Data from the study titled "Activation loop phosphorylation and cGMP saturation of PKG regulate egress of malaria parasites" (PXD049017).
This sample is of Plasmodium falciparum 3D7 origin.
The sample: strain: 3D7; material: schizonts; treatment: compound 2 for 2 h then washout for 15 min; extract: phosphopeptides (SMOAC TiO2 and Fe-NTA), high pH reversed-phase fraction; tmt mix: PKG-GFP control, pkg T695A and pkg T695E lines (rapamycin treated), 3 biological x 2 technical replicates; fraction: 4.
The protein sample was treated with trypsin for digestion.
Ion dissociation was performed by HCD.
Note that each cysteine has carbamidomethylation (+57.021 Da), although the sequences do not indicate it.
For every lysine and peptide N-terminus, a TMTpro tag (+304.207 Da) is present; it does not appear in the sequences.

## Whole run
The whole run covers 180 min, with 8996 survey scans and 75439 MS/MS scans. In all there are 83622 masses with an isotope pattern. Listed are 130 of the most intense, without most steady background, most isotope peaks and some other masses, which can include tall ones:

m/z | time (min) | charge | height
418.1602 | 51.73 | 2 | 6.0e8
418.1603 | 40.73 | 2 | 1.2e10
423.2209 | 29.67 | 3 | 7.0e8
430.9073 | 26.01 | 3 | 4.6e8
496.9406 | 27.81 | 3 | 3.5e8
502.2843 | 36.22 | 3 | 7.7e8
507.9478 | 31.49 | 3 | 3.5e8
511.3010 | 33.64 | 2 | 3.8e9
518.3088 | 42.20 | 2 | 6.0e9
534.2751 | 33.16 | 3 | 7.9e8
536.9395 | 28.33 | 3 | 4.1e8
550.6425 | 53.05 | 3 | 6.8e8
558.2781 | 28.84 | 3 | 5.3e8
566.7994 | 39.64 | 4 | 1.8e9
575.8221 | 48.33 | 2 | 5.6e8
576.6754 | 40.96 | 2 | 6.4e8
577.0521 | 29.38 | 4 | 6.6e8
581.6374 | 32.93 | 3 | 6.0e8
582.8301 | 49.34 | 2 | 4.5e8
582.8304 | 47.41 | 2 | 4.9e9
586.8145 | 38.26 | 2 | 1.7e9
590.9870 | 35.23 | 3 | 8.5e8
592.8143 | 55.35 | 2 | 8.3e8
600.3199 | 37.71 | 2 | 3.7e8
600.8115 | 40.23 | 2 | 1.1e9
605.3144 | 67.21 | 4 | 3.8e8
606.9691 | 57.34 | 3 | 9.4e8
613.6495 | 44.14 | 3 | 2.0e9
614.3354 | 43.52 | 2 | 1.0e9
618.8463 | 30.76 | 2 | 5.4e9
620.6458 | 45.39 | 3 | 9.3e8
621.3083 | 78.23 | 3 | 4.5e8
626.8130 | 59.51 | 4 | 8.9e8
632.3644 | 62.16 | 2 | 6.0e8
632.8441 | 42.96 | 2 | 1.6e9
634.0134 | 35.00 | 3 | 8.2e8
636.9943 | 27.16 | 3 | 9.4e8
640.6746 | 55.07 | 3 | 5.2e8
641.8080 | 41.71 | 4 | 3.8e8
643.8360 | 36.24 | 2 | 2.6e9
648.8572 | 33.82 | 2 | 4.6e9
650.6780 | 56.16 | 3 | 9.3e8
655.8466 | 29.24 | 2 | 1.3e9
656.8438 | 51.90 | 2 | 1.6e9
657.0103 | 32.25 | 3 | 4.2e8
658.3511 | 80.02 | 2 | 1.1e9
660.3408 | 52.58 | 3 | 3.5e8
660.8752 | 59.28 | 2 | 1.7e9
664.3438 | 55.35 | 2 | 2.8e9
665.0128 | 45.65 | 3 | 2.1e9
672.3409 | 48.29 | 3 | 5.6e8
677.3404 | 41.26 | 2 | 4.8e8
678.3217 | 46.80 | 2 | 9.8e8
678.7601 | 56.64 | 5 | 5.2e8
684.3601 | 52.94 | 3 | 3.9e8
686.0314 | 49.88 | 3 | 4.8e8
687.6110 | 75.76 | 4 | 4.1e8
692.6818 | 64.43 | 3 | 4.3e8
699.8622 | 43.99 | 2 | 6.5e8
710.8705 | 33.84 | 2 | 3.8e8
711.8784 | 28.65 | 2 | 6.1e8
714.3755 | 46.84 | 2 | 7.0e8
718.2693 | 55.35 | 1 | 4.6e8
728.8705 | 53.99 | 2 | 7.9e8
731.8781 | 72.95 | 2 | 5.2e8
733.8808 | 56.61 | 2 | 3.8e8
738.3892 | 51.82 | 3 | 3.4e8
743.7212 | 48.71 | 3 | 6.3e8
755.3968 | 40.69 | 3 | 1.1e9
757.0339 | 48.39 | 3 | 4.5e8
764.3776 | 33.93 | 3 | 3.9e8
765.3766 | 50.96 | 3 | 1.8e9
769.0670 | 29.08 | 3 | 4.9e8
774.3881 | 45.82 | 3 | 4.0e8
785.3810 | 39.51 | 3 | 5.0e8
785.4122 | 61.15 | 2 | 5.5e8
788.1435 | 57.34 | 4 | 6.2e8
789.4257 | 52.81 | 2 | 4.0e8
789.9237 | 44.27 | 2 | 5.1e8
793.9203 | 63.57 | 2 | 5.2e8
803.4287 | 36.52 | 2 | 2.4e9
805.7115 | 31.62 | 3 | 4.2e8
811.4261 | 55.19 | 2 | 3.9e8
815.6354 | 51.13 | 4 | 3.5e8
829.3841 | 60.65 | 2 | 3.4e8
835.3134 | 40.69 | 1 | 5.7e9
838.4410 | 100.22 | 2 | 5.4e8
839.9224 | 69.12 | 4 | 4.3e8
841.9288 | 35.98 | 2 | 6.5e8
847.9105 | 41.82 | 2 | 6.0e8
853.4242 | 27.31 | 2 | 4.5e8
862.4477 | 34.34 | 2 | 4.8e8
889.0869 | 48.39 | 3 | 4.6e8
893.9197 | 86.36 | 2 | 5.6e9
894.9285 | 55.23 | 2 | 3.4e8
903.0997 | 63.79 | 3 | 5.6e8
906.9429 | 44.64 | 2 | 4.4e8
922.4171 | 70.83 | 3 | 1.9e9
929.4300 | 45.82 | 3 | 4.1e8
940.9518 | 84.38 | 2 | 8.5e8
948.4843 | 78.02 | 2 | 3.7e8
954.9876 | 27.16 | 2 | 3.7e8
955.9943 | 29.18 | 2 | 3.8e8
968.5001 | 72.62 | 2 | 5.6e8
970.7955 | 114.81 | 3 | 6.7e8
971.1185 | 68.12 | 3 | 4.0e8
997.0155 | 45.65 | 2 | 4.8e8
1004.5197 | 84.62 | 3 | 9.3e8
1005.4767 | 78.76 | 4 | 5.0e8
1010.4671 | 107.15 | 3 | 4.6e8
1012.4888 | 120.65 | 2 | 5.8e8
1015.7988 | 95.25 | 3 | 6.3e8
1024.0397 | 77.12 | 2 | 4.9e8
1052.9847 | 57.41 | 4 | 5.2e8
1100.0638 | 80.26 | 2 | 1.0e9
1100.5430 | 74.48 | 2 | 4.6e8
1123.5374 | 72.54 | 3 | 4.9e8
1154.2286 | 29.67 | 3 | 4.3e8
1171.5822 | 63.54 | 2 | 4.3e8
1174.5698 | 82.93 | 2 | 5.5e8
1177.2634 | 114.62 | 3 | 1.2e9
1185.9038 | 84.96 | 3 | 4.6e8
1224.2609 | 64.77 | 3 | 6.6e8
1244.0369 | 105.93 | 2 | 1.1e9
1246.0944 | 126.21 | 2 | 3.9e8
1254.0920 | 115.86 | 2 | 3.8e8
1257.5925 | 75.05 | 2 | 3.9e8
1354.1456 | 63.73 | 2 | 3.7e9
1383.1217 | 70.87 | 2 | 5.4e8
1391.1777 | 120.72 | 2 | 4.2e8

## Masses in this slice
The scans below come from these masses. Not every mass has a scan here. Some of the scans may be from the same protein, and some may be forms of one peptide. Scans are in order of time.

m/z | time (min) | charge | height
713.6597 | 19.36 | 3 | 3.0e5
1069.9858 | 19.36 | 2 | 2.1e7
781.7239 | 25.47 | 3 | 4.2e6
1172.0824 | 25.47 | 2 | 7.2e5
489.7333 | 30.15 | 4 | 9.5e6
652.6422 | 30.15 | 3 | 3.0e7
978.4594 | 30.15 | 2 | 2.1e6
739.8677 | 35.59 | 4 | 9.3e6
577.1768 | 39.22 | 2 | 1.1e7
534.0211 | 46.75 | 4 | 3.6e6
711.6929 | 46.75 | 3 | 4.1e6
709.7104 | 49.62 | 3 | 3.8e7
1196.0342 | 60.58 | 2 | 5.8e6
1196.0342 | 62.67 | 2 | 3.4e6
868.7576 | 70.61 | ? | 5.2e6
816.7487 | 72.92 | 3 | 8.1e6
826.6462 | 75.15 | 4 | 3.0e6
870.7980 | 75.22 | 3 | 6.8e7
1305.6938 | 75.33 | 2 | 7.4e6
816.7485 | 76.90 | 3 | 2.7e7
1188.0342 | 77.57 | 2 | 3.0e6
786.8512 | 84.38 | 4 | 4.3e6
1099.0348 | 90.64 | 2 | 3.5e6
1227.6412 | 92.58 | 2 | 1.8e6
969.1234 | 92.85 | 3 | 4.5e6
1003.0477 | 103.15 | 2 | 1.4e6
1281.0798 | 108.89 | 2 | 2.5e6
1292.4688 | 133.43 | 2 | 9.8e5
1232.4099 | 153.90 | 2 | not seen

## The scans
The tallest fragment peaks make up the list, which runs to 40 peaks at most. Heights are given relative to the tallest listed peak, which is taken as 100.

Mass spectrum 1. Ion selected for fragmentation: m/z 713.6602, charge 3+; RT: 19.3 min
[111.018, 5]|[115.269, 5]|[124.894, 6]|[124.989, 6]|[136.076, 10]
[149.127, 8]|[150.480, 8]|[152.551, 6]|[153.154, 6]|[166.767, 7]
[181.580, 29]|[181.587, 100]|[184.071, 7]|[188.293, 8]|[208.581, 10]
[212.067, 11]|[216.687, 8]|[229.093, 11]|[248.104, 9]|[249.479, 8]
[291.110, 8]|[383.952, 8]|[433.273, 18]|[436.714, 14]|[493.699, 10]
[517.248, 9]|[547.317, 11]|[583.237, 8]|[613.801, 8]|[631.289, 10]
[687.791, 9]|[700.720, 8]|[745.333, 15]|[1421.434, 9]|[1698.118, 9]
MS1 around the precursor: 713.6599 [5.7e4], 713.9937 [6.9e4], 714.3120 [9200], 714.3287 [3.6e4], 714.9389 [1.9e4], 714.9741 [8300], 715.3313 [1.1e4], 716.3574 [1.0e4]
Assignments: imm(Y) 136.076 | b1 433.273 | y4 517.248 | b2 547.317 | y5 631.289 | y6 745.333
First choice: QNNNNNNNYNNNNNR 0.90
Source protein: Nucleoporin NUP313, putative (PF3D7_1446500, Q8IL08)

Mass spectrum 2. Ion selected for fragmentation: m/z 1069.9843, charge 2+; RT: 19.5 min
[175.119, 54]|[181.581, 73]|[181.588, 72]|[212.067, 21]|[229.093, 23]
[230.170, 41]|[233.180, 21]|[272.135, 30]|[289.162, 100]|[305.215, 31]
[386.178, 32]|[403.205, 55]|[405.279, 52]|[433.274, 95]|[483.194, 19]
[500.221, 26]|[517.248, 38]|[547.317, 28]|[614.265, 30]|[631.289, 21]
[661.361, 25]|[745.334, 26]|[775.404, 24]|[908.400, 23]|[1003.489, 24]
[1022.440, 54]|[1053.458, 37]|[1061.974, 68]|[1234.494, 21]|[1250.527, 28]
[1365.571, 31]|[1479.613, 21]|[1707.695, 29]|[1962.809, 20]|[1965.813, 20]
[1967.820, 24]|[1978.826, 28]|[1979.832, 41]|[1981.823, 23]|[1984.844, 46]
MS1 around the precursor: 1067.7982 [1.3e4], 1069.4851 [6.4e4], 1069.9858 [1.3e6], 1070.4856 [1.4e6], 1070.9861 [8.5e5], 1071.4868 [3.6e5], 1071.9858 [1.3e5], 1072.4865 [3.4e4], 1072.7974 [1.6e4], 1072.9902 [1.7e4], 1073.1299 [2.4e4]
The same neutral mass as scan 1, in a different charge state and at about the same time. Recurring here: scan 1's b1, b2, y4, y5 and y6.
Assignments: y1 175.119 | internal NN 229.093 | y2-NH3 272.135 | y2 289.162 | intact tag 305.215 | y3-NH3 386.178 | y3 403.205 | a1 405.279 | b1 433.274 | y4-NH3 500.221 | y4 517.248 | b2 547.317 | y5-NH3 614.265 | y5 631.289 | b3 661.361 | y6 745.334 | b4 775.404 | y7 908.400 | b6 1003.489 | y8 1022.440 | y10 1250.527
First choice: QNNNNNNNYNNNNNR 0.99
Source protein: Nucleoporin NUP313, putative (PF3D7_1446500, Q8IL08)

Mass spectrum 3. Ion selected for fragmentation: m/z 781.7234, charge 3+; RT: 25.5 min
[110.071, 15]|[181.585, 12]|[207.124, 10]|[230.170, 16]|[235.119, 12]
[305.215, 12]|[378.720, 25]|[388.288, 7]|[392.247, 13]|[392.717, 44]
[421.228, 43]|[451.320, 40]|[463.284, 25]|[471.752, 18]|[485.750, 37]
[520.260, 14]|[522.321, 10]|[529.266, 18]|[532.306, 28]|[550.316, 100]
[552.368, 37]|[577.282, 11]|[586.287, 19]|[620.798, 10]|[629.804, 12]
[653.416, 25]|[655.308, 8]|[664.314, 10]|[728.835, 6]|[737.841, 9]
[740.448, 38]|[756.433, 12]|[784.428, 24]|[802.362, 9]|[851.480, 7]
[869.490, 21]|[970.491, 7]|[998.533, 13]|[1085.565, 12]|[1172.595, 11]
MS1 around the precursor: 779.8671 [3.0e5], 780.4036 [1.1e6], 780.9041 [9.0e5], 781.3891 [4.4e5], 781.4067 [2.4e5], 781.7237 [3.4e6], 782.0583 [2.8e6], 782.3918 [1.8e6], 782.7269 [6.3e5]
Assignments: imm(H) 110.071 | internal PH-CO 207.124 | internal PH 235.119 | intact tag 305.215 | b1 392.247 | b5++ 392.717 | b6++ 421.228 | y1 451.320 | b2 463.284 | b7++ 485.750 | b8-H2O++ 520.260 | a3 522.321 | b8++ 529.266 | b3-H2O 532.306 | b3 550.316 | y2 552.368 | b9-H2O++ 577.282 | b9++ 586.287 | b10-H2O++ 620.798 | b10++ 629.804 | y3 653.416 | b11-H2O++ 664.314 | b12-H2O++ 728.835 | b12++ 737.841 | y4 740.448 | a5 756.433 | b5 784.428 | b13++ 802.362 | y5-H2O 851.480 | y5 869.490 | b7 970.491 | y6 998.533 | y7 1085.565 | y8 1172.595
First choice: SASPHGESNSSEESTTK 0.99
Source protein: Rhoptry-associated protein 1 (PF3D7_1410400, Q8ILZ1)

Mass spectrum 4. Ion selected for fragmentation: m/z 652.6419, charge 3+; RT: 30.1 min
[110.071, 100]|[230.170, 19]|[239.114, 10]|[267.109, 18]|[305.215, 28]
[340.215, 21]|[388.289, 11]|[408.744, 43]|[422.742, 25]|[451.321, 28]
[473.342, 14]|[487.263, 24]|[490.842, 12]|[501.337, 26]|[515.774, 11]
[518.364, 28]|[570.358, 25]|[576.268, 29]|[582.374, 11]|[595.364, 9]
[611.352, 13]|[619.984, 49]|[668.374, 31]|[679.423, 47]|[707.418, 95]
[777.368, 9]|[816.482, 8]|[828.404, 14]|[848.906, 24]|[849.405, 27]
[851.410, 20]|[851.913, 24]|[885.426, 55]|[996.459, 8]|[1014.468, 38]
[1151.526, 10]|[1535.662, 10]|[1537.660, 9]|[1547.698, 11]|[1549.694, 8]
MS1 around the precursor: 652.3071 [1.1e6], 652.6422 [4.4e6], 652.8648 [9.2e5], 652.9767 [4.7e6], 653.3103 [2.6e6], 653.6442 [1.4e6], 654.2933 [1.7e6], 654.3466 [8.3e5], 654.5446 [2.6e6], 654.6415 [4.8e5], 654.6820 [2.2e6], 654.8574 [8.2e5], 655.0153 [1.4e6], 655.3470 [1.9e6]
Assignments: imm(H) 110.071 | internal HE-CO 239.114 | internal HE 267.109 | intact tag 305.215 | b5-H3PO4++ 422.742 | y1 451.321 | a2 473.342 | b6-H3PO4++ 487.263 | b2 501.337 | b7-H3PO4++ 515.774 | b3-H3PO4 570.358 | y7++ 576.268 | y2 611.352 | precursor-H3PO4+++ 619.984 | y3 668.374 | b4-H3PO4 707.418 | y4 828.404 | y5 885.426 | y6-H2O 996.459 | y6 1014.468 | y7 1151.526
First choice: PVS(ph)HHEGCGCK 0.99
Source protein: PITH domain-containing protein, putative (PF3D7_1330000.1, Q8IE26)

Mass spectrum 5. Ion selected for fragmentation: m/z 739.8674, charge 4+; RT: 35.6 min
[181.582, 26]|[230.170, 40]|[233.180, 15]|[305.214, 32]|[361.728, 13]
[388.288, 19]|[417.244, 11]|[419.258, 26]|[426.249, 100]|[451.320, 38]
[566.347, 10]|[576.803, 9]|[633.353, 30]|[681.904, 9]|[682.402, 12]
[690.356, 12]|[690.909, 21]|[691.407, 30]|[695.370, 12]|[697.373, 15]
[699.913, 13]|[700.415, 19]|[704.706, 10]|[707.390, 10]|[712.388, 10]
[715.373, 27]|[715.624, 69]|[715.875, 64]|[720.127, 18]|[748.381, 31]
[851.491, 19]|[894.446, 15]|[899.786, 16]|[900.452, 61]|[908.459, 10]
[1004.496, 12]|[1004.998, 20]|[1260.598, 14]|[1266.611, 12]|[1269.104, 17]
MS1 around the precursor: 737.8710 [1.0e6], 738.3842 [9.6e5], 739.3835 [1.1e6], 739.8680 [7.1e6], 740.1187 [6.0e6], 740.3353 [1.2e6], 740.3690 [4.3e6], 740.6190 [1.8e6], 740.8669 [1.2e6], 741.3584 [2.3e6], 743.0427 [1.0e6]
Assignments: intact tag 305.214 | y3++ 361.728 | y4-H2O++ 417.244 | b1 419.258 | y4++ 426.249 | y1 451.320 | y2 566.347 | b3 633.353 | b7++ 712.388 | precursor-H3PO4++++ 715.373 | precursor-H3PO4++++ isotope 715.624 | precursor-H3PO4++++ 2nd isotope 715.875 | b4 748.381 | y4 851.491 | b13-H3PO4++ 1004.496 | b13-H3PO4++ isotope 1004.998 | y16-H2O++ 1260.598
First choice: NVDDKNETNS(ph)NADERDK 0.70; else NVDDKNET(ph)NSNADERDK 0.30
The site of the modification is ambiguous.
Source protein: Nucleoporin NUP313, putative (PF3D7_1446500, Q8IL08)

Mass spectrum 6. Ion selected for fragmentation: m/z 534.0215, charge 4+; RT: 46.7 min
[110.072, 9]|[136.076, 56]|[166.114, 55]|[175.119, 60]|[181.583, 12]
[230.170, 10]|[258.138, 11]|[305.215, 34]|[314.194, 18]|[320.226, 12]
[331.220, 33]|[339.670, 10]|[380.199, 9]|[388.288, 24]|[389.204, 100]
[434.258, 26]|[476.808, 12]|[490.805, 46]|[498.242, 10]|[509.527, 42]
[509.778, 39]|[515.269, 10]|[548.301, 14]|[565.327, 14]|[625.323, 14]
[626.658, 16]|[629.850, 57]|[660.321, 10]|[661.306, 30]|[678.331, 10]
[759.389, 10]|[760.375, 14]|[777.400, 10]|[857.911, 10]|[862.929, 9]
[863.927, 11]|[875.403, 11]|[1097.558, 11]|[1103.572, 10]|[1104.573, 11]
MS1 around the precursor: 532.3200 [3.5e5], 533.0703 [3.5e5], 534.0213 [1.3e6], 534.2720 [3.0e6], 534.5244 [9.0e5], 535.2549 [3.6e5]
Assignments: imm(Y) 136.076 | y2++ 166.114 | y1 175.119 | y4-H3PO4++ 258.138 | intact tag 305.215 | y2-NH3 314.194 | y2 331.220 | y5-H3PO4++ 339.670 | y6-H3PO4++ 389.204 | b1 434.258 | b3++ 490.805 | precursor-H3PO4++++ 509.527 | precursor-H3PO4++++ isotope 509.778 | y4-H3PO4 515.269 | b2 548.301 | b5++ 629.850 | y5-H3PO4 678.331 | y6-H3PO4 777.400
First choice: ENKYDVYS(ph)DRR 0.99
Source protein: Nucleoporin NUP313, putative (PF3D7_1446500, Q8IL08)

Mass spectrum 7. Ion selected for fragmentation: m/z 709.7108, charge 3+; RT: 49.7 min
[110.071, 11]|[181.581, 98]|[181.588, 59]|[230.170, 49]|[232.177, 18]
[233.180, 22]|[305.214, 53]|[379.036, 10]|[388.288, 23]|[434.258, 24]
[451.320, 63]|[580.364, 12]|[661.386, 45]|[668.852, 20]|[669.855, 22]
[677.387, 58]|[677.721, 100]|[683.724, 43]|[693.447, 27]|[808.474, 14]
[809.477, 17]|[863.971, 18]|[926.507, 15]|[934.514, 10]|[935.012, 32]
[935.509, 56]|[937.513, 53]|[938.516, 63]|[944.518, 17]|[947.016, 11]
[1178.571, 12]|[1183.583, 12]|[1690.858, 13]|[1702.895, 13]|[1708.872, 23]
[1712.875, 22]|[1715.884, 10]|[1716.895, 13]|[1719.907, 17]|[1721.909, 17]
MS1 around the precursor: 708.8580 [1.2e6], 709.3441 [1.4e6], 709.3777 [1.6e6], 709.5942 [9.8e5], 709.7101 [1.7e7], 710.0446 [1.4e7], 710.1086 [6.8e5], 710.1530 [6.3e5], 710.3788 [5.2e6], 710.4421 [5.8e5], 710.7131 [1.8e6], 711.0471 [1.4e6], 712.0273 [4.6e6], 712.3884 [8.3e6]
Assignments: nothing assigned
First choice: not identified

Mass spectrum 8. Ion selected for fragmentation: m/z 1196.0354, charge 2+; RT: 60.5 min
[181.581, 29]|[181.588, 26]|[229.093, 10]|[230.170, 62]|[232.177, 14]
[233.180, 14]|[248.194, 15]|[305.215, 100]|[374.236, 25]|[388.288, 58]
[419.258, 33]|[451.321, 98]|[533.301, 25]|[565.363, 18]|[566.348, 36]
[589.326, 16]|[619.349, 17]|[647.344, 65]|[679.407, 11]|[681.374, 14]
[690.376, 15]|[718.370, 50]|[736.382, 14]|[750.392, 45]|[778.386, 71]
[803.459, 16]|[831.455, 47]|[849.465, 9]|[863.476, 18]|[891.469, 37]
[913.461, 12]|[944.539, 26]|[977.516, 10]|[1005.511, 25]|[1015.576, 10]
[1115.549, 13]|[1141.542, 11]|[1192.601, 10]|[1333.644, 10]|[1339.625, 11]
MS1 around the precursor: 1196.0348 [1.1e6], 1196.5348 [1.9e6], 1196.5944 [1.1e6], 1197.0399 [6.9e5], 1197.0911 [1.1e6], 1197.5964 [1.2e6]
Assignments: internal NN 229.093 | intact tag 305.215 | b1 419.258 | y1 451.321 | b2 533.301 | y2 566.348 | a3 619.349 | b3 647.344 | y3 681.374 | y4-H3PO4 750.392 | b4 778.386 | a5 863.476 | b5 891.469 | y5-H3PO4 913.461 | a6 977.516 | b6 1005.511 | y7-H3PO4 1141.542
First choice: NNNMINM(ox)NNYS(ph)DDK 0.99
Source protein: Nucleoporin NUP313, putative (PF3D7_1446500, Q8IL08)

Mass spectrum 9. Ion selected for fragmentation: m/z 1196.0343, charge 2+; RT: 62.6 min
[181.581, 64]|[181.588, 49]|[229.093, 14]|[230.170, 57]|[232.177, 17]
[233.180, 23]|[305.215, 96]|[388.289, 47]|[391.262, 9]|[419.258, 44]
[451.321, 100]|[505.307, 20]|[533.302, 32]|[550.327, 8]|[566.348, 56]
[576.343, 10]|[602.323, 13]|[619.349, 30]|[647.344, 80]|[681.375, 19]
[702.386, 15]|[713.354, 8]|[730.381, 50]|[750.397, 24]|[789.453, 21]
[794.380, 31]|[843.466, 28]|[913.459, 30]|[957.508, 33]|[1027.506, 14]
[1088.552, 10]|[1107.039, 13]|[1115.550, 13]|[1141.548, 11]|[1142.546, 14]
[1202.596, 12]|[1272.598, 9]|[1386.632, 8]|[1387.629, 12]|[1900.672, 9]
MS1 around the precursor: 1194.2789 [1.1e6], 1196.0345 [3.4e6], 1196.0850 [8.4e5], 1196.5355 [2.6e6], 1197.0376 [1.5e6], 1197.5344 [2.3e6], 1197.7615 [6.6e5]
Same precursor as scan 8, but 2 min later. A modification may sit on another residue here, which would move the fragments between the two sites. The peaks in common include that scan's b1, b2, b3, y1, y2 and y3.
Assignments: internal NN 229.093 | intact tag 305.215 | a1 391.262 | b1 419.258 | y1 451.321 | a2 505.307 | b2 533.302 | y2 566.348 | a3 619.349 | b3 647.344 | y3 681.375 | b4-CH4SO 730.381 | y4-H3PO4 750.397 | b4 794.380 | b5-CH4SO 843.466 | y5-H3PO4 913.459 | b6-CH4SO 957.508 | y6-H3PO4 1027.506 | b7-CH4SO 1088.552 | y7-H3PO4 1141.548 | y7-H3PO4 isotope 1142.546 | b8-CH4SO 1202.596 | y8-H3PO4 1272.598 | y9-H3PO4 1386.632 | y9-H3PO4 isotope 1387.629
First choice: NNNM(ox)INMNNYS(ph)DDK 0.99
Source protein: Nucleoporin NUP313, putative (PF3D7_1446500, Q8IL08)

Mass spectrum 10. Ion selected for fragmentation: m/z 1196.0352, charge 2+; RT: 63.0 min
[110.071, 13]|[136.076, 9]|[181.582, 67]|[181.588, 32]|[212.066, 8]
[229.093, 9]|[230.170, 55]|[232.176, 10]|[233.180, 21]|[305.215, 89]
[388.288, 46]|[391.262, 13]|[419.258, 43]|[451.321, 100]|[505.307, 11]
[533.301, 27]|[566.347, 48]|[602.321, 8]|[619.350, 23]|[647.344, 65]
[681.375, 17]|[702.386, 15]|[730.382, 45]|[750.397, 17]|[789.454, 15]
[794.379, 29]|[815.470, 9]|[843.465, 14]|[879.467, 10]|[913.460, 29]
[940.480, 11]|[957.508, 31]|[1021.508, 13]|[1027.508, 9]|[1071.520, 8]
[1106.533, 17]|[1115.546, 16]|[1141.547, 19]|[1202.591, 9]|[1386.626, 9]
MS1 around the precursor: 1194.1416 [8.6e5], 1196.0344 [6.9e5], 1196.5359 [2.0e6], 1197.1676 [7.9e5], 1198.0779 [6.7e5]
The same precursor as scan 8, but 2 min later. A modification may sit on another residue here, which would move the fragments between the two sites. The peaks in common include scan 8's b1, b2, b3, y1, y2 and y3.
Assignments: imm(Y) 136.076 | internal NN 229.093 | intact tag 305.215 | a1 391.262 | b1 419.258 | y1 451.321 | a2 505.307 | b2 533.301 | y2 566.347 | a3 619.350 | b3 647.344 | y3 681.375 | b4-CH4SO 730.382 | y4-H3PO4 750.397 | b4 794.379 | b5-CH4SO 843.465 | y5-H3PO4 913.460 | b6-CH4SO 957.508 | b6 1021.508 | y6-H3PO4 1027.508 | y7-H3PO4 1141.547 | b8-CH4SO 1202.591 | y9-H3PO4 1386.626
First choice: NNNM(ox)INMNNYS(ph)DDK 0.99
Source protein: Nucleoporin NUP313, putative (PF3D7_1446500, Q8IL08)

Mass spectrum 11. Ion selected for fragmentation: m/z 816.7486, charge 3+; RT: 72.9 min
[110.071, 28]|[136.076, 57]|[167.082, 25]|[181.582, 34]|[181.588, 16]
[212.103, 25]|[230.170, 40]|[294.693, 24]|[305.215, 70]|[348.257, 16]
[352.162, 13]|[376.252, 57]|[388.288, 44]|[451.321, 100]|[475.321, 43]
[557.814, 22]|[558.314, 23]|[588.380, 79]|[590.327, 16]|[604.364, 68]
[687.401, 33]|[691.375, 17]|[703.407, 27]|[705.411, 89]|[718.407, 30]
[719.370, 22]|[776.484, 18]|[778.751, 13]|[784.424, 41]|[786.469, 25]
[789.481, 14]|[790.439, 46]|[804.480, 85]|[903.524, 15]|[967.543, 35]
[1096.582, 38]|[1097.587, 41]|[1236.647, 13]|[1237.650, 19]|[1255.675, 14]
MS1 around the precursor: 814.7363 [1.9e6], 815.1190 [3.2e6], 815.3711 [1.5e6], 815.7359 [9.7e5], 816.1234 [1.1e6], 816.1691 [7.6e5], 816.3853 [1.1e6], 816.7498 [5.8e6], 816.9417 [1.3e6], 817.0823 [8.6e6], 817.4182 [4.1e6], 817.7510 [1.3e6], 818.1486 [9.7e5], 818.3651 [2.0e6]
Assignments: imm(H) 110.071 | imm(Y) 136.076 | internal PN 212.103 | y2++ 294.693 | intact tag 305.215 | a1 348.257 | b1 376.252 | y1 451.321 | b2 475.321 | y7++ 557.814 | y7++ isotope 558.314 | y2 588.380 | b3 604.364 | b4-H2O 687.401 | y3 703.407 | b4 705.411 | a5 776.484 | b5-H2O 786.469 | y4 790.439 | b5 804.480 | y5 903.524 | b6 967.543 | b7 1096.582 | y7-NH3 1097.587 | b9-H3PO4 1236.647 | b9-H3PO4 isotope 1237.650
First choice: AVETVYEAS(ph)PNLSDHK 0.99
Source protein: PITH domain-containing protein, putative (PF3D7_1330000.1, Q8IE26)

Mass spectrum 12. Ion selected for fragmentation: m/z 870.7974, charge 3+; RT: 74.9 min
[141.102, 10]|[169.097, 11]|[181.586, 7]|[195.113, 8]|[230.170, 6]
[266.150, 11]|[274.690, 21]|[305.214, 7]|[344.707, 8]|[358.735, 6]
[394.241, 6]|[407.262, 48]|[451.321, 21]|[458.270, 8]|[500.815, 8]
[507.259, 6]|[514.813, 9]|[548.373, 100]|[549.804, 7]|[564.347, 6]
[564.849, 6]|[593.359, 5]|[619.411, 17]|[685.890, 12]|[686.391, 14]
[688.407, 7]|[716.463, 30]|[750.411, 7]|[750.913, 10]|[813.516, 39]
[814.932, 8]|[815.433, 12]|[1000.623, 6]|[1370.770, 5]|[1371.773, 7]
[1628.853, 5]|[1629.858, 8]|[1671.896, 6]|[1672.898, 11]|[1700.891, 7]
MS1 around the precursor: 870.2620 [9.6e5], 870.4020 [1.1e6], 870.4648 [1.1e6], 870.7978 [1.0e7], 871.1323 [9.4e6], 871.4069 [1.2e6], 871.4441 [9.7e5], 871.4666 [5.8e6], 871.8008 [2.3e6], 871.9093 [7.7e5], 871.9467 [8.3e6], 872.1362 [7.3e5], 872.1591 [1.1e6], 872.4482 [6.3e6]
Assignments: internal AP-CO 141.102 | internal AP 169.097 | internal PP 195.113 | internal APP 266.150 | y2++ 274.690 | intact tag 305.214 | b4-H3PO4++ 344.707 | y4++ 358.735 | b5-H3PO4++ 394.241 | y5++ 407.262 | y1 451.321 | b7-H3PO4++ 458.270 | b7++ 507.259 | b8-H3PO4++ 514.813 | y2 548.373 | b9-H3PO4++ 564.347 | b9-H3PO4++ isotope 564.849 | y3 619.411 | b12-H3PO4++ 685.890 | b12-H3PO4++ isotope 686.391 | b4-H3PO4 688.407 | y4 716.463 | b13-H3PO4++ 750.411 | b13-H3PO4++ isotope 750.913 | y5 813.516 | b14-H3PO4++ 814.932 | b14-H3PO4++ isotope 815.433 | b12-H3PO4 1370.770 | b12-H3PO4 isotope 1371.773 | b14-H3PO4 1628.853 | b14-H3PO4 isotope 1629.858
First choice: RSAS(ph)VAGIVGADEEAPPAPK 0.60; else RS(ph)ASVAGIVGADEEAPPAPK 0.40
The site of the modification is ambiguous.
Source protein: Rhoptry-associated protein 1 (PF3D7_1410400, Q8ILZ1)

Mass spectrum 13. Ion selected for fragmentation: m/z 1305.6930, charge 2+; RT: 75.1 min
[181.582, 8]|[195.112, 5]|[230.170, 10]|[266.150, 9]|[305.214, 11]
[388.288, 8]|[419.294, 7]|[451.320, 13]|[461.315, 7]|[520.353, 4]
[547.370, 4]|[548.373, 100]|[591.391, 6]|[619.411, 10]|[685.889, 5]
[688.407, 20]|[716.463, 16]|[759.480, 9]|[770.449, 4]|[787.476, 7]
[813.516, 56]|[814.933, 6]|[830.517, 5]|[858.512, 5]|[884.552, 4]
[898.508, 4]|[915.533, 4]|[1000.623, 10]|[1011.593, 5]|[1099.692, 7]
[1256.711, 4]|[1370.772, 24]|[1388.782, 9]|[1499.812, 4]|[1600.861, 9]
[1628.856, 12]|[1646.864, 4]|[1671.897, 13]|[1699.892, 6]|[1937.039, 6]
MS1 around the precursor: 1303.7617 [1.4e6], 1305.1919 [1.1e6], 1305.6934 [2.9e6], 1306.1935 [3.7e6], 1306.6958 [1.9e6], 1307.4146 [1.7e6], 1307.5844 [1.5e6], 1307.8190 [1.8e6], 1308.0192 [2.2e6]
Assignments: internal PP 195.112 | internal APP 266.150 | intact tag 305.214 | y1 451.320 | b1 461.315 | a2 520.353 | y2 548.373 | a3 591.391 | y3 619.411 | b12-H3PO4++ 685.889 | b4-H3PO4 688.407 | y4 716.463 | b5-H3PO4 787.476 | y5 813.516 | b14-H3PO4++ 814.933 | b6-H3PO4 858.512 | y6 884.552 | b7-H3PO4 915.533 | precursor-H3PO4++ 1256.711 | b12-H3PO4 1370.772 | b13-H3PO4 1499.812 | b14-H3PO4 1628.856 | b15-H3PO4 1699.892
First choice: RSAS(ph)VAGIVGADEEAPPAPK 0.65; else RS(ph)ASVAGIVGADEEAPPAPK 0.30
The site of the modification is ambiguous.
Source protein: Rhoptry-associated protein 1 (PF3D7_1410400, Q8ILZ1)

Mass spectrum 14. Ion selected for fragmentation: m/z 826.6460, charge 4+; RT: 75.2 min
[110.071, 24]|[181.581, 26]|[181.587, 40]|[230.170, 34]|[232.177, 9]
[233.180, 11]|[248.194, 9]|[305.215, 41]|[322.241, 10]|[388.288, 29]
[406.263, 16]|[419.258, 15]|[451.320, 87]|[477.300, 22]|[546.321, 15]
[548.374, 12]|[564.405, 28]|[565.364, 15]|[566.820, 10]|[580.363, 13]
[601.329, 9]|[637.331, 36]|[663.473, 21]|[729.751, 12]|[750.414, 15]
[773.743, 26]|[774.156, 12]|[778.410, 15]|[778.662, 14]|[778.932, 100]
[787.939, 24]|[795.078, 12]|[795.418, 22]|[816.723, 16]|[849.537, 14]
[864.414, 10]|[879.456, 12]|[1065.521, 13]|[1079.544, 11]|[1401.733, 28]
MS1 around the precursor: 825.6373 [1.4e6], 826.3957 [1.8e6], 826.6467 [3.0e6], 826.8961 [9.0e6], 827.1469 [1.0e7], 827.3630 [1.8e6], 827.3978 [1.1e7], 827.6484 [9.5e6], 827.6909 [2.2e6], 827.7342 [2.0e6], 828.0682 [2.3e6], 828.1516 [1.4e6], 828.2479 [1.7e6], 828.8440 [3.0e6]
Assignments: nothing assigned
First choice: no confident match

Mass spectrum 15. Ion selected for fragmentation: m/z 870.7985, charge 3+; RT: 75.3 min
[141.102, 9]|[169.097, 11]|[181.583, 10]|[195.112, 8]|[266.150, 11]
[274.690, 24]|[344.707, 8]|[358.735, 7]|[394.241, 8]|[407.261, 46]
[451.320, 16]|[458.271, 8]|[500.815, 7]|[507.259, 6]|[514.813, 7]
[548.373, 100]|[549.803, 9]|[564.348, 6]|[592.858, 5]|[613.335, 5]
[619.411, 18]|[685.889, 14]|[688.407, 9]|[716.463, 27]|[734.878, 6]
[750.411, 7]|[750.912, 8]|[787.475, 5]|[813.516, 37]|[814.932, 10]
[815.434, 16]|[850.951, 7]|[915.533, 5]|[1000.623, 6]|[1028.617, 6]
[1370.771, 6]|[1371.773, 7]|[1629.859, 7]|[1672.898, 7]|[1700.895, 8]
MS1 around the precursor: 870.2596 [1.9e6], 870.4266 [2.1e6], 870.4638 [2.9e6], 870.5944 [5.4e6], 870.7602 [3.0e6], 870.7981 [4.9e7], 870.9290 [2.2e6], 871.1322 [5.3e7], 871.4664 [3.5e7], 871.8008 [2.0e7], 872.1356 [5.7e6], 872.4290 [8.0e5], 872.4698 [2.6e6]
Assignments: internal AP-CO 141.102 | internal AP 169.097 | internal PP 195.112 | internal APP 266.150 | y2++ 274.690 | b4-H3PO4++ 344.707 | y4++ 358.735 | b5-H3PO4++ 394.241 | y5++ 407.261 | y1 451.320 | b7-H3PO4++ 458.271 | b7++ 507.259 | b8-H3PO4++ 514.813 | y2 548.373 | b9-H3PO4++ 564.348 | b10-H3PO4++ 592.858 | b9++ 613.335 | y3 619.411 | b12-H3PO4++ 685.889 | b4-H3PO4 688.407 | y4 716.463 | b12++ 734.878 | b13-H3PO4++ 750.411 | b13-H3PO4++ isotope 750.912 | b5-H3PO4 787.475 | y5 813.516 | b14-H3PO4++ 814.932 | b14-H3PO4++ isotope 815.434 | b7-H3PO4 915.533 | b8-H3PO4 1028.617 | b12-H3PO4 1370.771 | b12-H3PO4 isotope 1371.773
First choice: RSAS(ph)VAGIVGADEEAPPAPK 0.55; else RS(ph)ASVAGIVGADEEAPPAPK 0.40
The site of the modification is ambiguous.
Source protein: Rhoptry-associated protein 1 (PF3D7_1410400, Q8ILZ1)

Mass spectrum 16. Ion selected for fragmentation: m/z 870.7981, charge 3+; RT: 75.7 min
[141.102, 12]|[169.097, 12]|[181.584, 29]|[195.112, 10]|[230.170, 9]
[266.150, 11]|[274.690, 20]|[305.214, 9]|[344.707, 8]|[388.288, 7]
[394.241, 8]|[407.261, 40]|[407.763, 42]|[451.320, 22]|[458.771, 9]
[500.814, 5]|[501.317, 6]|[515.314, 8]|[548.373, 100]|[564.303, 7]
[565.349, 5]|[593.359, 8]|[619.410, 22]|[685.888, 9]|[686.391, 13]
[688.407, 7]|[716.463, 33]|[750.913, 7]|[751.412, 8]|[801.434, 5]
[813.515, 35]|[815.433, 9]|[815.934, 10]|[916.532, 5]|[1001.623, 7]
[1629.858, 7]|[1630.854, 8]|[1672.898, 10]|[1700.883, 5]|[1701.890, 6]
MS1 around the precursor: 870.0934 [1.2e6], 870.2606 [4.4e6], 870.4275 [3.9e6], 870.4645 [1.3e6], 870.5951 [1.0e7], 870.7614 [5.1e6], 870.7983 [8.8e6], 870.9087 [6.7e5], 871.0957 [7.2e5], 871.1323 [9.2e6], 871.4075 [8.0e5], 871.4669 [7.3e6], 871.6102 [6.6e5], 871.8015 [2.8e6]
Assignments: internal AP-CO 141.102 | internal AP 169.097 | internal PP 195.112 | internal APP 266.150 | y2++ 274.690 | intact tag 305.214 | b4-H3PO4++ 344.707 | b5-H3PO4++ 394.241 | y5++ 407.261 | y5++ isotope 407.763 | y1 451.320 | y2 548.373 | y3 619.410 | b12-H3PO4++ 685.888 | b12-H3PO4++ isotope 686.391 | b4-H3PO4 688.407 | y4 716.463 | y5 813.515
First choice: RSAS(ph)VAGIVGADEEAPPAPK 0.55; else RS(ph)ASVAGIVGADEEAPPAPK 0.35
The site of the modification is ambiguous.
Source protein: Rhoptry-associated protein 1 (PF3D7_1410400, Q8ILZ1)

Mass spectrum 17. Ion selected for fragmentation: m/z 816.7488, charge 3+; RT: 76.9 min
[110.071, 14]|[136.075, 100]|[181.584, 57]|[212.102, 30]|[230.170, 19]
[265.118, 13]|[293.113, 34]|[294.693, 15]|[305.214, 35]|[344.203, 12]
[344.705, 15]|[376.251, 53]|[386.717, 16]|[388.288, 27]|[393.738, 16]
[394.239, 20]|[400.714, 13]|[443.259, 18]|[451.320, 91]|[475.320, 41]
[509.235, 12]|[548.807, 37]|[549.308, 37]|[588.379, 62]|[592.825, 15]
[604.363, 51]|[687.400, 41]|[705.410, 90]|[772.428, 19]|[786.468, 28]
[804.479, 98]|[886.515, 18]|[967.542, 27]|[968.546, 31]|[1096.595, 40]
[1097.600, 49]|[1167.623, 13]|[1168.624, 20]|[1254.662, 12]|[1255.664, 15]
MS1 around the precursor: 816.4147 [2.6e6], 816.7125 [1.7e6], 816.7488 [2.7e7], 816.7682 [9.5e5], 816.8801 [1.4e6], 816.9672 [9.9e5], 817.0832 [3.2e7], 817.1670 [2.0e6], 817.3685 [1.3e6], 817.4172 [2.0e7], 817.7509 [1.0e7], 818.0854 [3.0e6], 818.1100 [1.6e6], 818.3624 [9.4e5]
The same precursor as scan 11, but 4 min later. A modification may sit on another residue here, which would move the fragments between the two sites. Recurring here: scan 11's b3, b4, b5, b6, b7, y1, y2 and y2++.
Assignments: imm(H) 110.071 | imm(Y) 136.075 | internal PN 212.102 | internal YE-CO 265.118 | internal YE 293.113 | y2++ 294.693 | intact tag 305.214 | b1 376.251 | y4-H3PO4++ 386.717 | y5-H3PO4++ 443.259 | y1 451.320 | b2 475.320 | y7-H3PO4++ 548.807 | y7-H3PO4++ isotope 549.308 | y2 588.379 | b3 604.363 | b4-H2O 687.400 | b4 705.410 | y4-H3PO4 772.428 | b5-H2O 786.468 | b5 804.479 | b6 967.542 | b6 isotope 968.546 | b7 1096.595 | b7 isotope 1097.600 | b8 1167.623 | b9 1254.662 | b9 isotope 1255.664
First choice: AVETVYEASPNLS(ph)DHK 0.99
Source protein: PITH domain-containing protein, putative (PF3D7_1330000.1, Q8IE26)

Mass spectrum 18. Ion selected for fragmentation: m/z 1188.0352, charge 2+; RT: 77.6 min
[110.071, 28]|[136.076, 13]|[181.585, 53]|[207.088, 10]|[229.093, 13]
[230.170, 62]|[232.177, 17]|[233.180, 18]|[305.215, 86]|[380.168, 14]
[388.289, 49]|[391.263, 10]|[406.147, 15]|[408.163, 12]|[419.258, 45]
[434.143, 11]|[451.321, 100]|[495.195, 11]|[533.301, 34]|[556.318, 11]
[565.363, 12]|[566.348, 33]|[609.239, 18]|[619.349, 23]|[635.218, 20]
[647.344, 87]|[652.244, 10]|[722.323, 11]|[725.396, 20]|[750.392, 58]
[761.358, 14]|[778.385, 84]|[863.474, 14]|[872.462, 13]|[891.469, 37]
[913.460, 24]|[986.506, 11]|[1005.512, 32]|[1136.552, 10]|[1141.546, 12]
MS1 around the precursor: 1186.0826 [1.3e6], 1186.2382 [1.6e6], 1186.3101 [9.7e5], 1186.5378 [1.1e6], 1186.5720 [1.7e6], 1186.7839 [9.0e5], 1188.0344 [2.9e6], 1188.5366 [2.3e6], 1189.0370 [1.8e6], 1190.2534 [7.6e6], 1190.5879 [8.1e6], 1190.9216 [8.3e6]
Relative to scan 9, this peptide measures about 16.00 Da lighter. Shared peaks include scan 9's b1, b2, b3, y1 and y2. Moved by the same mass: that scan's b4 to 778.385.
Assignments: imm(Y) 136.076 | internal NN 229.093 | intact tag 305.215 | a1 391.263 | b1 419.258 | y1 451.321 | b2 533.301 | y2 566.348 | a3 619.349 | b3 647.344 | y4-H3PO4 750.392 | b4-NH3 761.358 | b4 778.385 | a5 863.474 | b5 891.469 | y5-H3PO4 913.460 | b6 1005.512 | b7 1136.552 | y7-H3PO4 1141.546
First choice: NNNMINMNNYS(ph)DDK 0.99
Source protein: Nucleoporin NUP313, putative (PF3D7_1446500, Q8IL08)

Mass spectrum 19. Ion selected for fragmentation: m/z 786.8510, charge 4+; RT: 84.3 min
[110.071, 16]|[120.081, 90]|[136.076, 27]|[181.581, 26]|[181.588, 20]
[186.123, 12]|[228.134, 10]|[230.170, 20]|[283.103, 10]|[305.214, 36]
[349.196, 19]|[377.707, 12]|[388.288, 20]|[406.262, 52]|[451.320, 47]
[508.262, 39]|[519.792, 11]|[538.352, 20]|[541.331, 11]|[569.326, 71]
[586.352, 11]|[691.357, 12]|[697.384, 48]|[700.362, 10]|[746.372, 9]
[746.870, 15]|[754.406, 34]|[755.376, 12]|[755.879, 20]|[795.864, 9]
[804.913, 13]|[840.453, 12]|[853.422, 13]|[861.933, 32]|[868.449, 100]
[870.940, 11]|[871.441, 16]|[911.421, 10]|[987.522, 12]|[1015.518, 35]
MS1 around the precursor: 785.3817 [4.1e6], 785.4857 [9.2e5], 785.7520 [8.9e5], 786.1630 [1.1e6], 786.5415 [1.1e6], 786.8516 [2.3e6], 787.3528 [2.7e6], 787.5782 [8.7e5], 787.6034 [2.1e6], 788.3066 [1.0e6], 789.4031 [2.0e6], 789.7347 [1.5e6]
Assignments: imm(H) 110.071 | imm(F) 120.081 | imm(Y) 136.076 | internal LN 228.134 | intact tag 305.214 | b1 406.262 | y1 451.320 | y2 538.352 | a2 541.331 | b2 569.326 | b3 697.384 | b4 754.406 | a5 840.453 | b5 868.449 | a6 987.522 | b6 1015.518
First choice: TYQGNFLNVENNNS(ph)S(ph)RHS(ph)SK 0.70
Source protein: Nucleoporin NUP313, putative (PF3D7_1446500, Q8IL08), if the peptide is right

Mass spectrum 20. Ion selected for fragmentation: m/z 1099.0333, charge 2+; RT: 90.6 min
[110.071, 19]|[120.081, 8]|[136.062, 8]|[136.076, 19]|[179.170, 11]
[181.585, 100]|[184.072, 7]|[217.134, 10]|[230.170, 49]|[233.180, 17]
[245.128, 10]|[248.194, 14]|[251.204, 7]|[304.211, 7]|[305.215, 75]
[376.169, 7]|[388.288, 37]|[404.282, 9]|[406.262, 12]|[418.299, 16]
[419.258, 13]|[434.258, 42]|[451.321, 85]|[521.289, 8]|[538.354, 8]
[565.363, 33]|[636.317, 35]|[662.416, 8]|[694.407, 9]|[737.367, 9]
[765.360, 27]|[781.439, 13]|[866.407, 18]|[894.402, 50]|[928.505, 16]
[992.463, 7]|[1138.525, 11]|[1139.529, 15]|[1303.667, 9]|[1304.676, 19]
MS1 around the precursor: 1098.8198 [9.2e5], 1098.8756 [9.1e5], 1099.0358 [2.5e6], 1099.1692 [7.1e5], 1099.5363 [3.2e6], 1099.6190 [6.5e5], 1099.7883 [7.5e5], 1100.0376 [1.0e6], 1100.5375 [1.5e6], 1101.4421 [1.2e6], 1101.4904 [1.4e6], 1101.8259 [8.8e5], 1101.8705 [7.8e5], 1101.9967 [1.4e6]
Assignments: imm(F) 120.081 | internal PF-CO 217.134 | internal PF 245.128 | intact tag 305.215 | internal PFM 376.169 | a1 406.262 | b1 434.258 | y1 451.321 | b2 521.289 | y2 565.363 | b3 636.317 | y3 694.407 | a4 737.367 | b4 765.360 | y4 781.439 | a5 866.407 | b5 894.402 | y5 928.505 | b7 1138.525 | b7 isotope 1139.529 | y8 1303.667
First choice: ESDEEPFMFSENK 0.99
Source protein: Rhoptry-associated protein 1 (PF3D7_1410400, Q8ILZ1)

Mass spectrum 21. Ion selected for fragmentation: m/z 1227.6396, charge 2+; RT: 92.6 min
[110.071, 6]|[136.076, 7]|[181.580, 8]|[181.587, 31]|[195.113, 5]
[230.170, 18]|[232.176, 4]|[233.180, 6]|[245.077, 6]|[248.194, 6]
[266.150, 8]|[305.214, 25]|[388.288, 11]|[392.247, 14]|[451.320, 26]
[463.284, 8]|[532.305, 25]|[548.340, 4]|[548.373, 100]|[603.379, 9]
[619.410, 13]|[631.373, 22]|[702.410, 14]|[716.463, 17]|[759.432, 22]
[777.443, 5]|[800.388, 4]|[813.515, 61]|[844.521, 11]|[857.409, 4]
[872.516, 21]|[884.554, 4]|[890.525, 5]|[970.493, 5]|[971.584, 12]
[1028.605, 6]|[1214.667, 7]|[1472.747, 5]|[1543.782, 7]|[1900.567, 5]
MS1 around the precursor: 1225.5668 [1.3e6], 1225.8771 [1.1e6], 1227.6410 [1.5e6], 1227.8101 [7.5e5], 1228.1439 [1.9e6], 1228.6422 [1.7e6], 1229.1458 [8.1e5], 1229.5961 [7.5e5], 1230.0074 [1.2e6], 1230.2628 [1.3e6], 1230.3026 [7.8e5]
Assignments: internal PP 195.113 | internal DE 245.077 | internal APP 266.150 | intact tag 305.214 | b1 392.247 | y1 451.320 | b2 463.284 | b3-H3PO4 532.305 | y2 548.373 | y3 619.410 | b4-H3PO4 631.373 | b5-H3PO4 702.410 | y4 716.463 | b6-H3PO4 759.432 | b5 800.388 | y5 813.515 | b6 857.409 | b7-H3PO4 872.516 | y6 884.554 | b7 970.493 | b8-H3PO4 971.584 | b9-H3PO4 1028.605 | b11-H3PO4 1214.667 | b13-H3PO4 1472.747 | b14-H3PO4 1543.782
First choice: SAS(ph)VAGIVGADEEAPPAPK 0.99
Source protein: Rhoptry-associated protein 1 (PF3D7_1410400, Q8ILZ1)

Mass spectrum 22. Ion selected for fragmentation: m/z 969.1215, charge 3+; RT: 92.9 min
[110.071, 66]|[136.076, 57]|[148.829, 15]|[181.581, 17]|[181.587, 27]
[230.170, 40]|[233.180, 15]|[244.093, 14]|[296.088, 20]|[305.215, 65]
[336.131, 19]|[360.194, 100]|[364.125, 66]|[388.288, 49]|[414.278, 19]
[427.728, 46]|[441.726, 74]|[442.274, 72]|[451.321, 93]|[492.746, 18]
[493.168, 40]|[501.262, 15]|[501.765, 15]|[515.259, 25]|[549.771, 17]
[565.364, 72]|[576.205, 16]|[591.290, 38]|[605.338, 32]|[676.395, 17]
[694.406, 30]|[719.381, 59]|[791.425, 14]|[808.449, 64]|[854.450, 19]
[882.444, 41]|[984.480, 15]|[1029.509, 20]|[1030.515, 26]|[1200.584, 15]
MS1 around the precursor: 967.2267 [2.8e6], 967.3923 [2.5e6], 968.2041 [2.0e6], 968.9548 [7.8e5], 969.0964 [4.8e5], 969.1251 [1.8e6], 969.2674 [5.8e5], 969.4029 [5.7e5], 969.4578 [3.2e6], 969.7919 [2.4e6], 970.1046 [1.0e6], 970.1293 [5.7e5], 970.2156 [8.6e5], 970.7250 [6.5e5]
Assignments: imm(H) 110.071 | imm(Y) 136.076 | internal EN 244.093 | intact tag 305.215 | b3++ 360.194 | a1 414.278 | b4++ 441.726 | b1 442.274 | y1 451.321 | b5++ 515.259 | b6-H3PO4++ 549.771 | y2 565.364 | b2 605.338 | y3-H2O 676.395 | y3 694.406 | b3 719.381 | y4-NH3 791.425 | y4 808.449 | a4 854.450 | b4 882.444 | b5 1029.509 | b5 isotope 1030.515
First choice: HYNYFS(ph)TIESDENINENK 0.85; else HYNYFSTIES(ph)DENINENK 0.10
The site of the modification is ambiguous.
Source protein: Nucleoporin NUP313, putative (PF3D7_1446500, Q8IL08)

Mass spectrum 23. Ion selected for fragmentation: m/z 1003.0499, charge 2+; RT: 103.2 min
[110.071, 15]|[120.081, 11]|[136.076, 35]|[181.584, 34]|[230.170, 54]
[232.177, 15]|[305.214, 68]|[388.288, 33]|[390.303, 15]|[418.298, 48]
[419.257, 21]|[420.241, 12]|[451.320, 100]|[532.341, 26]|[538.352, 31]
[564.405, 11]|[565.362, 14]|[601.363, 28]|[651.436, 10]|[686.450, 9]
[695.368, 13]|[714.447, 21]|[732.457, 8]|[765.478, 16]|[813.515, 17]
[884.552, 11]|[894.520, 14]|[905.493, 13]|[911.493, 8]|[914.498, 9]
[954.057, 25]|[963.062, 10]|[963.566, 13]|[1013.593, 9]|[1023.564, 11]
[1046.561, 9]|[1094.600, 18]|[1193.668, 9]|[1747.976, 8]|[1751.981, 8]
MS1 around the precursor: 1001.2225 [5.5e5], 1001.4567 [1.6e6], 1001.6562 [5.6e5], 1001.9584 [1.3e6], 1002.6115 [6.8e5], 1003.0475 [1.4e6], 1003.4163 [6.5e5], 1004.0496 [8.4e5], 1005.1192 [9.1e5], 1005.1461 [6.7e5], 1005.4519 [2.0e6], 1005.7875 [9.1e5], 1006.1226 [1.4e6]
Assignments: intact tag 305.214 | a1 390.303 | b1 418.298 | y1 451.320 | b2 532.341 | y2 538.352 | b3-H3PO4 601.363 | y3 651.436 | b4-H3PO4 714.447 | y4 765.478 | b5-H3PO4 813.515 | b6-H3PO4 884.552 | y5 894.520 | b5 911.493 | precursor-H3PO4++ 954.057 | b7-H3PO4 1013.593 | y6 1023.564 | y7 1094.600 | y8 1193.668
First choice: INS(ph)LVAEENLSK 0.99
Source protein: Glideosome-associated connector (PF3D7_1361800, A0A5K1K8J3)

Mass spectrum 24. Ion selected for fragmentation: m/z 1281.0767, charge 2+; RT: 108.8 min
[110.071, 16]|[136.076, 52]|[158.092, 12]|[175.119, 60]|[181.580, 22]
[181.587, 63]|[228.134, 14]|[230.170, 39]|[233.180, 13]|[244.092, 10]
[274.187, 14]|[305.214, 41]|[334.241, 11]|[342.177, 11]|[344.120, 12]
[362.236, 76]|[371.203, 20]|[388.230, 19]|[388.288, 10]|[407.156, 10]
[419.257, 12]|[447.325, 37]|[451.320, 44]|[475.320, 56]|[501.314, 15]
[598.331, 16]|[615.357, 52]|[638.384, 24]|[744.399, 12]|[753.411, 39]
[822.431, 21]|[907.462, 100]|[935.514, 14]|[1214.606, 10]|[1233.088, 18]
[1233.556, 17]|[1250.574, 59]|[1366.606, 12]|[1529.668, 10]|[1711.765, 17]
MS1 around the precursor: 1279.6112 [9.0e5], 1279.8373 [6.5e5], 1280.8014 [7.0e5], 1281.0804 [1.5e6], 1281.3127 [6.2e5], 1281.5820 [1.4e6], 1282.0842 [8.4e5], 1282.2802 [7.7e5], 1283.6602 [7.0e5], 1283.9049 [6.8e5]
Assignments: imm(Y) 136.076 | y1-NH3 158.092 | y1 175.119 | internal NL 228.134 | internal EN 244.092 | y2 274.187 | intact tag 305.214 | a1 334.241 | internal NLN 342.177 | internal DNN 344.120 | b1 362.236 | y3-NH3 371.203 | y3 388.230 | internal YEN 407.156 | a2 447.325 | b2 475.320 | y4 501.314 | y5-NH3 598.331 | y5 615.357 | b3 638.384 | y6 744.399 | b4 753.411 | b5-H3PO4 822.431 | y7 907.462 | b6-H3PO4 935.514 | y10-NH3 1233.556 | y10 1250.574
First choice: GLYDS(ph)LYDNNDYENLNVR 0.98
Source protein: Nucleoporin NUP313, putative (PF3D7_1446500, Q8IL08)

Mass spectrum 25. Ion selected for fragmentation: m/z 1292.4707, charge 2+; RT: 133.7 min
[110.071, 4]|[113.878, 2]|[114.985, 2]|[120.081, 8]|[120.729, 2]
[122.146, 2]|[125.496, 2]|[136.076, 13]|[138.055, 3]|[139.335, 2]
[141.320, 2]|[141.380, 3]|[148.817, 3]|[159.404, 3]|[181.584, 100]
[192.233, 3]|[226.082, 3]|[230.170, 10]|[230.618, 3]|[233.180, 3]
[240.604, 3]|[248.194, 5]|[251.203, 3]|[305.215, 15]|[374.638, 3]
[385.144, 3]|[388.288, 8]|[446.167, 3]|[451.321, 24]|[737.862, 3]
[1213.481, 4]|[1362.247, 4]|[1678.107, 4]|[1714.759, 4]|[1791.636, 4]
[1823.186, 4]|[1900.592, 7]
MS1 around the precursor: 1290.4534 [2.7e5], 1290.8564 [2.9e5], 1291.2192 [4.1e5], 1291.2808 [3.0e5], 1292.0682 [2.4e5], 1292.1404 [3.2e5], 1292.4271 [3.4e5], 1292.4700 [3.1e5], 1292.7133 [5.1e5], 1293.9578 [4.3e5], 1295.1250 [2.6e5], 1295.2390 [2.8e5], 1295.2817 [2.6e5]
Assignments: nothing assigned
First choice: not identified

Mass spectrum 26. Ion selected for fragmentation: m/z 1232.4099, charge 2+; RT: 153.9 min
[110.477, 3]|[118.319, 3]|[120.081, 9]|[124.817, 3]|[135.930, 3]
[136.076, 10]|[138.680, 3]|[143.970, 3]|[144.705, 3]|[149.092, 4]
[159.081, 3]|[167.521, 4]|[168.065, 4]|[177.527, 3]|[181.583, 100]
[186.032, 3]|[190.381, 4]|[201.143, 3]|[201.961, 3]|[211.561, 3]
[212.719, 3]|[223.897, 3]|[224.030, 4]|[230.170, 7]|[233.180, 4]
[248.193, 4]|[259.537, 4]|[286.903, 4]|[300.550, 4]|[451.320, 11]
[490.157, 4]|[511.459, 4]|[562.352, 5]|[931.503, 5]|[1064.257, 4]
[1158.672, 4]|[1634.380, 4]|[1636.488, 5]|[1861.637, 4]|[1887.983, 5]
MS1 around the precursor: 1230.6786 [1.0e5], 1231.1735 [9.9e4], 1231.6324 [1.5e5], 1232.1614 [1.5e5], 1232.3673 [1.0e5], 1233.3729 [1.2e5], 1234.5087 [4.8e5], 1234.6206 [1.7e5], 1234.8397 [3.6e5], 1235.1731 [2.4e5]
Assignments: nothing assigned
First choice: no confident match

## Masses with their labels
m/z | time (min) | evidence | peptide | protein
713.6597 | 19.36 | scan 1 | QNNNNNNNYNNNNNR | Nucleoporin NUP313, putative (Q8IL08)
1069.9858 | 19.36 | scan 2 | QNNNNNNNYNNNNNR | Nucleoporin NUP313, putative (Q8IL08)
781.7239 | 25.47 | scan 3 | SASPHGESNSSEESTTK | Rhoptry-associated protein 1 (Q8ILZ1)
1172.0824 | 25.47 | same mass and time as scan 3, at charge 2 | SASPHGESNSSEESTTK | Rhoptry-associated protein 1 (Q8ILZ1)
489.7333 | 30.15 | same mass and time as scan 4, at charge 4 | PVS(ph)HHEGCGCK | PITH domain-containing protein, putative (Q8IE26)
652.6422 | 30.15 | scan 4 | PVS(ph)HHEGCGCK | PITH domain-containing protein, putative (Q8IE26)
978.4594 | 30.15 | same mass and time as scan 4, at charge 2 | PVS(ph)HHEGCGCK | PITH domain-containing protein, putative (Q8IE26)
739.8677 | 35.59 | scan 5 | NVDDKNETNS(ph)NADERDK (site uncertain) | Nucleoporin NUP313, putative (Q8IL08)
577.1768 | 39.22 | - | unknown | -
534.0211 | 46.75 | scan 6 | ENKYDVYS(ph)DRR | Nucleoporin NUP313, putative (Q8IL08)
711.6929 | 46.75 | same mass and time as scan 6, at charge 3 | ENKYDVYS(ph)DRR | Nucleoporin NUP313, putative (Q8IL08)
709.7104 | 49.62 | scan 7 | unknown | -
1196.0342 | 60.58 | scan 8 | NNNMINM(ox)NNYS(ph)DDK | Nucleoporin NUP313, putative (Q8IL08)
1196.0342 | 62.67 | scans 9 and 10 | NNNM(ox)INMNNYS(ph)DDK | Nucleoporin NUP313, putative (Q8IL08)
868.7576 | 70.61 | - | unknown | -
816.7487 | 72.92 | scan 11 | AVETVYEAS(ph)PNLSDHK | PITH domain-containing protein, putative (Q8IE26)
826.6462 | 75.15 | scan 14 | unknown | -
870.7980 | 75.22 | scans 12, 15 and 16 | RSAS(ph)VAGIVGADEEAPPAPK (site uncertain) | Rhoptry-associated protein 1 (Q8ILZ1)
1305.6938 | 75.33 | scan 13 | RSAS(ph)VAGIVGADEEAPPAPK (site uncertain) | Rhoptry-associated protein 1 (Q8ILZ1)
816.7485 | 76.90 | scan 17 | AVETVYEASPNLS(ph)DHK | PITH domain-containing protein, putative (Q8IE26)
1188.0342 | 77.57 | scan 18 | NNNMINMNNYS(ph)DDK | Nucleoporin NUP313, putative (Q8IL08)
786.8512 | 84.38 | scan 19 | TYQGNFLNVENNNS(ph)S(ph)RHS(ph)SK (uncertain) | Nucleoporin NUP313, putative (Q8IL08), if the peptide is right
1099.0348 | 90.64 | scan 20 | ESDEEPFMFSENK | Rhoptry-associated protein 1 (Q8ILZ1)
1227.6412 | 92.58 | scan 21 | SAS(ph)VAGIVGADEEAPPAPK | Rhoptry-associated protein 1 (Q8ILZ1)
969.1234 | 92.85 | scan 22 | HYNYFS(ph)TIESDENINENK (site uncertain) | Nucleoporin NUP313, putative (Q8IL08)
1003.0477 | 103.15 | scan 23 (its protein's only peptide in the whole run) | INS(ph)LVAEENLSK | Glideosome-associated connector (A0A5K1K8J3) (rests on one peptide)
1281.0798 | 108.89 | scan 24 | GLYDS(ph)LYDNNDYENLNVR | Nucleoporin NUP313, putative (Q8IL08)
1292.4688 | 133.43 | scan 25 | unknown | -
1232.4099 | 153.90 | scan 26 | unknown | -

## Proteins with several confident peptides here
- Scans 1, 2, 5, 6, 8, 9, 10, 18, 22 and 24: 6 peptides of Nucleoporin NUP313, putative (PF3D7_1446500, Q8IL08). These scans cover residues 1648-1664, 1774-1787, 1866-1883, 2260-2270, 2450-2467 and 2479-2493 of its 3001 residues. Scan 19 may belong here too.
- Scans 3, 12, 13, 15, 16, 20 and 21: 4 peptides of Rhoptry-associated protein 1 (PF3D7_1410400, Q8ILZ1). These scans cover residues 160-176, 180-199 and 268-280 of its 782 residues.
- Scans 4, 11 and 17: 2 peptides of PITH domain-containing protein, putative (PF3D7_1330000.1, Q8IE26). These scans cover residues 2-12 and 176-191 of its 206 residues.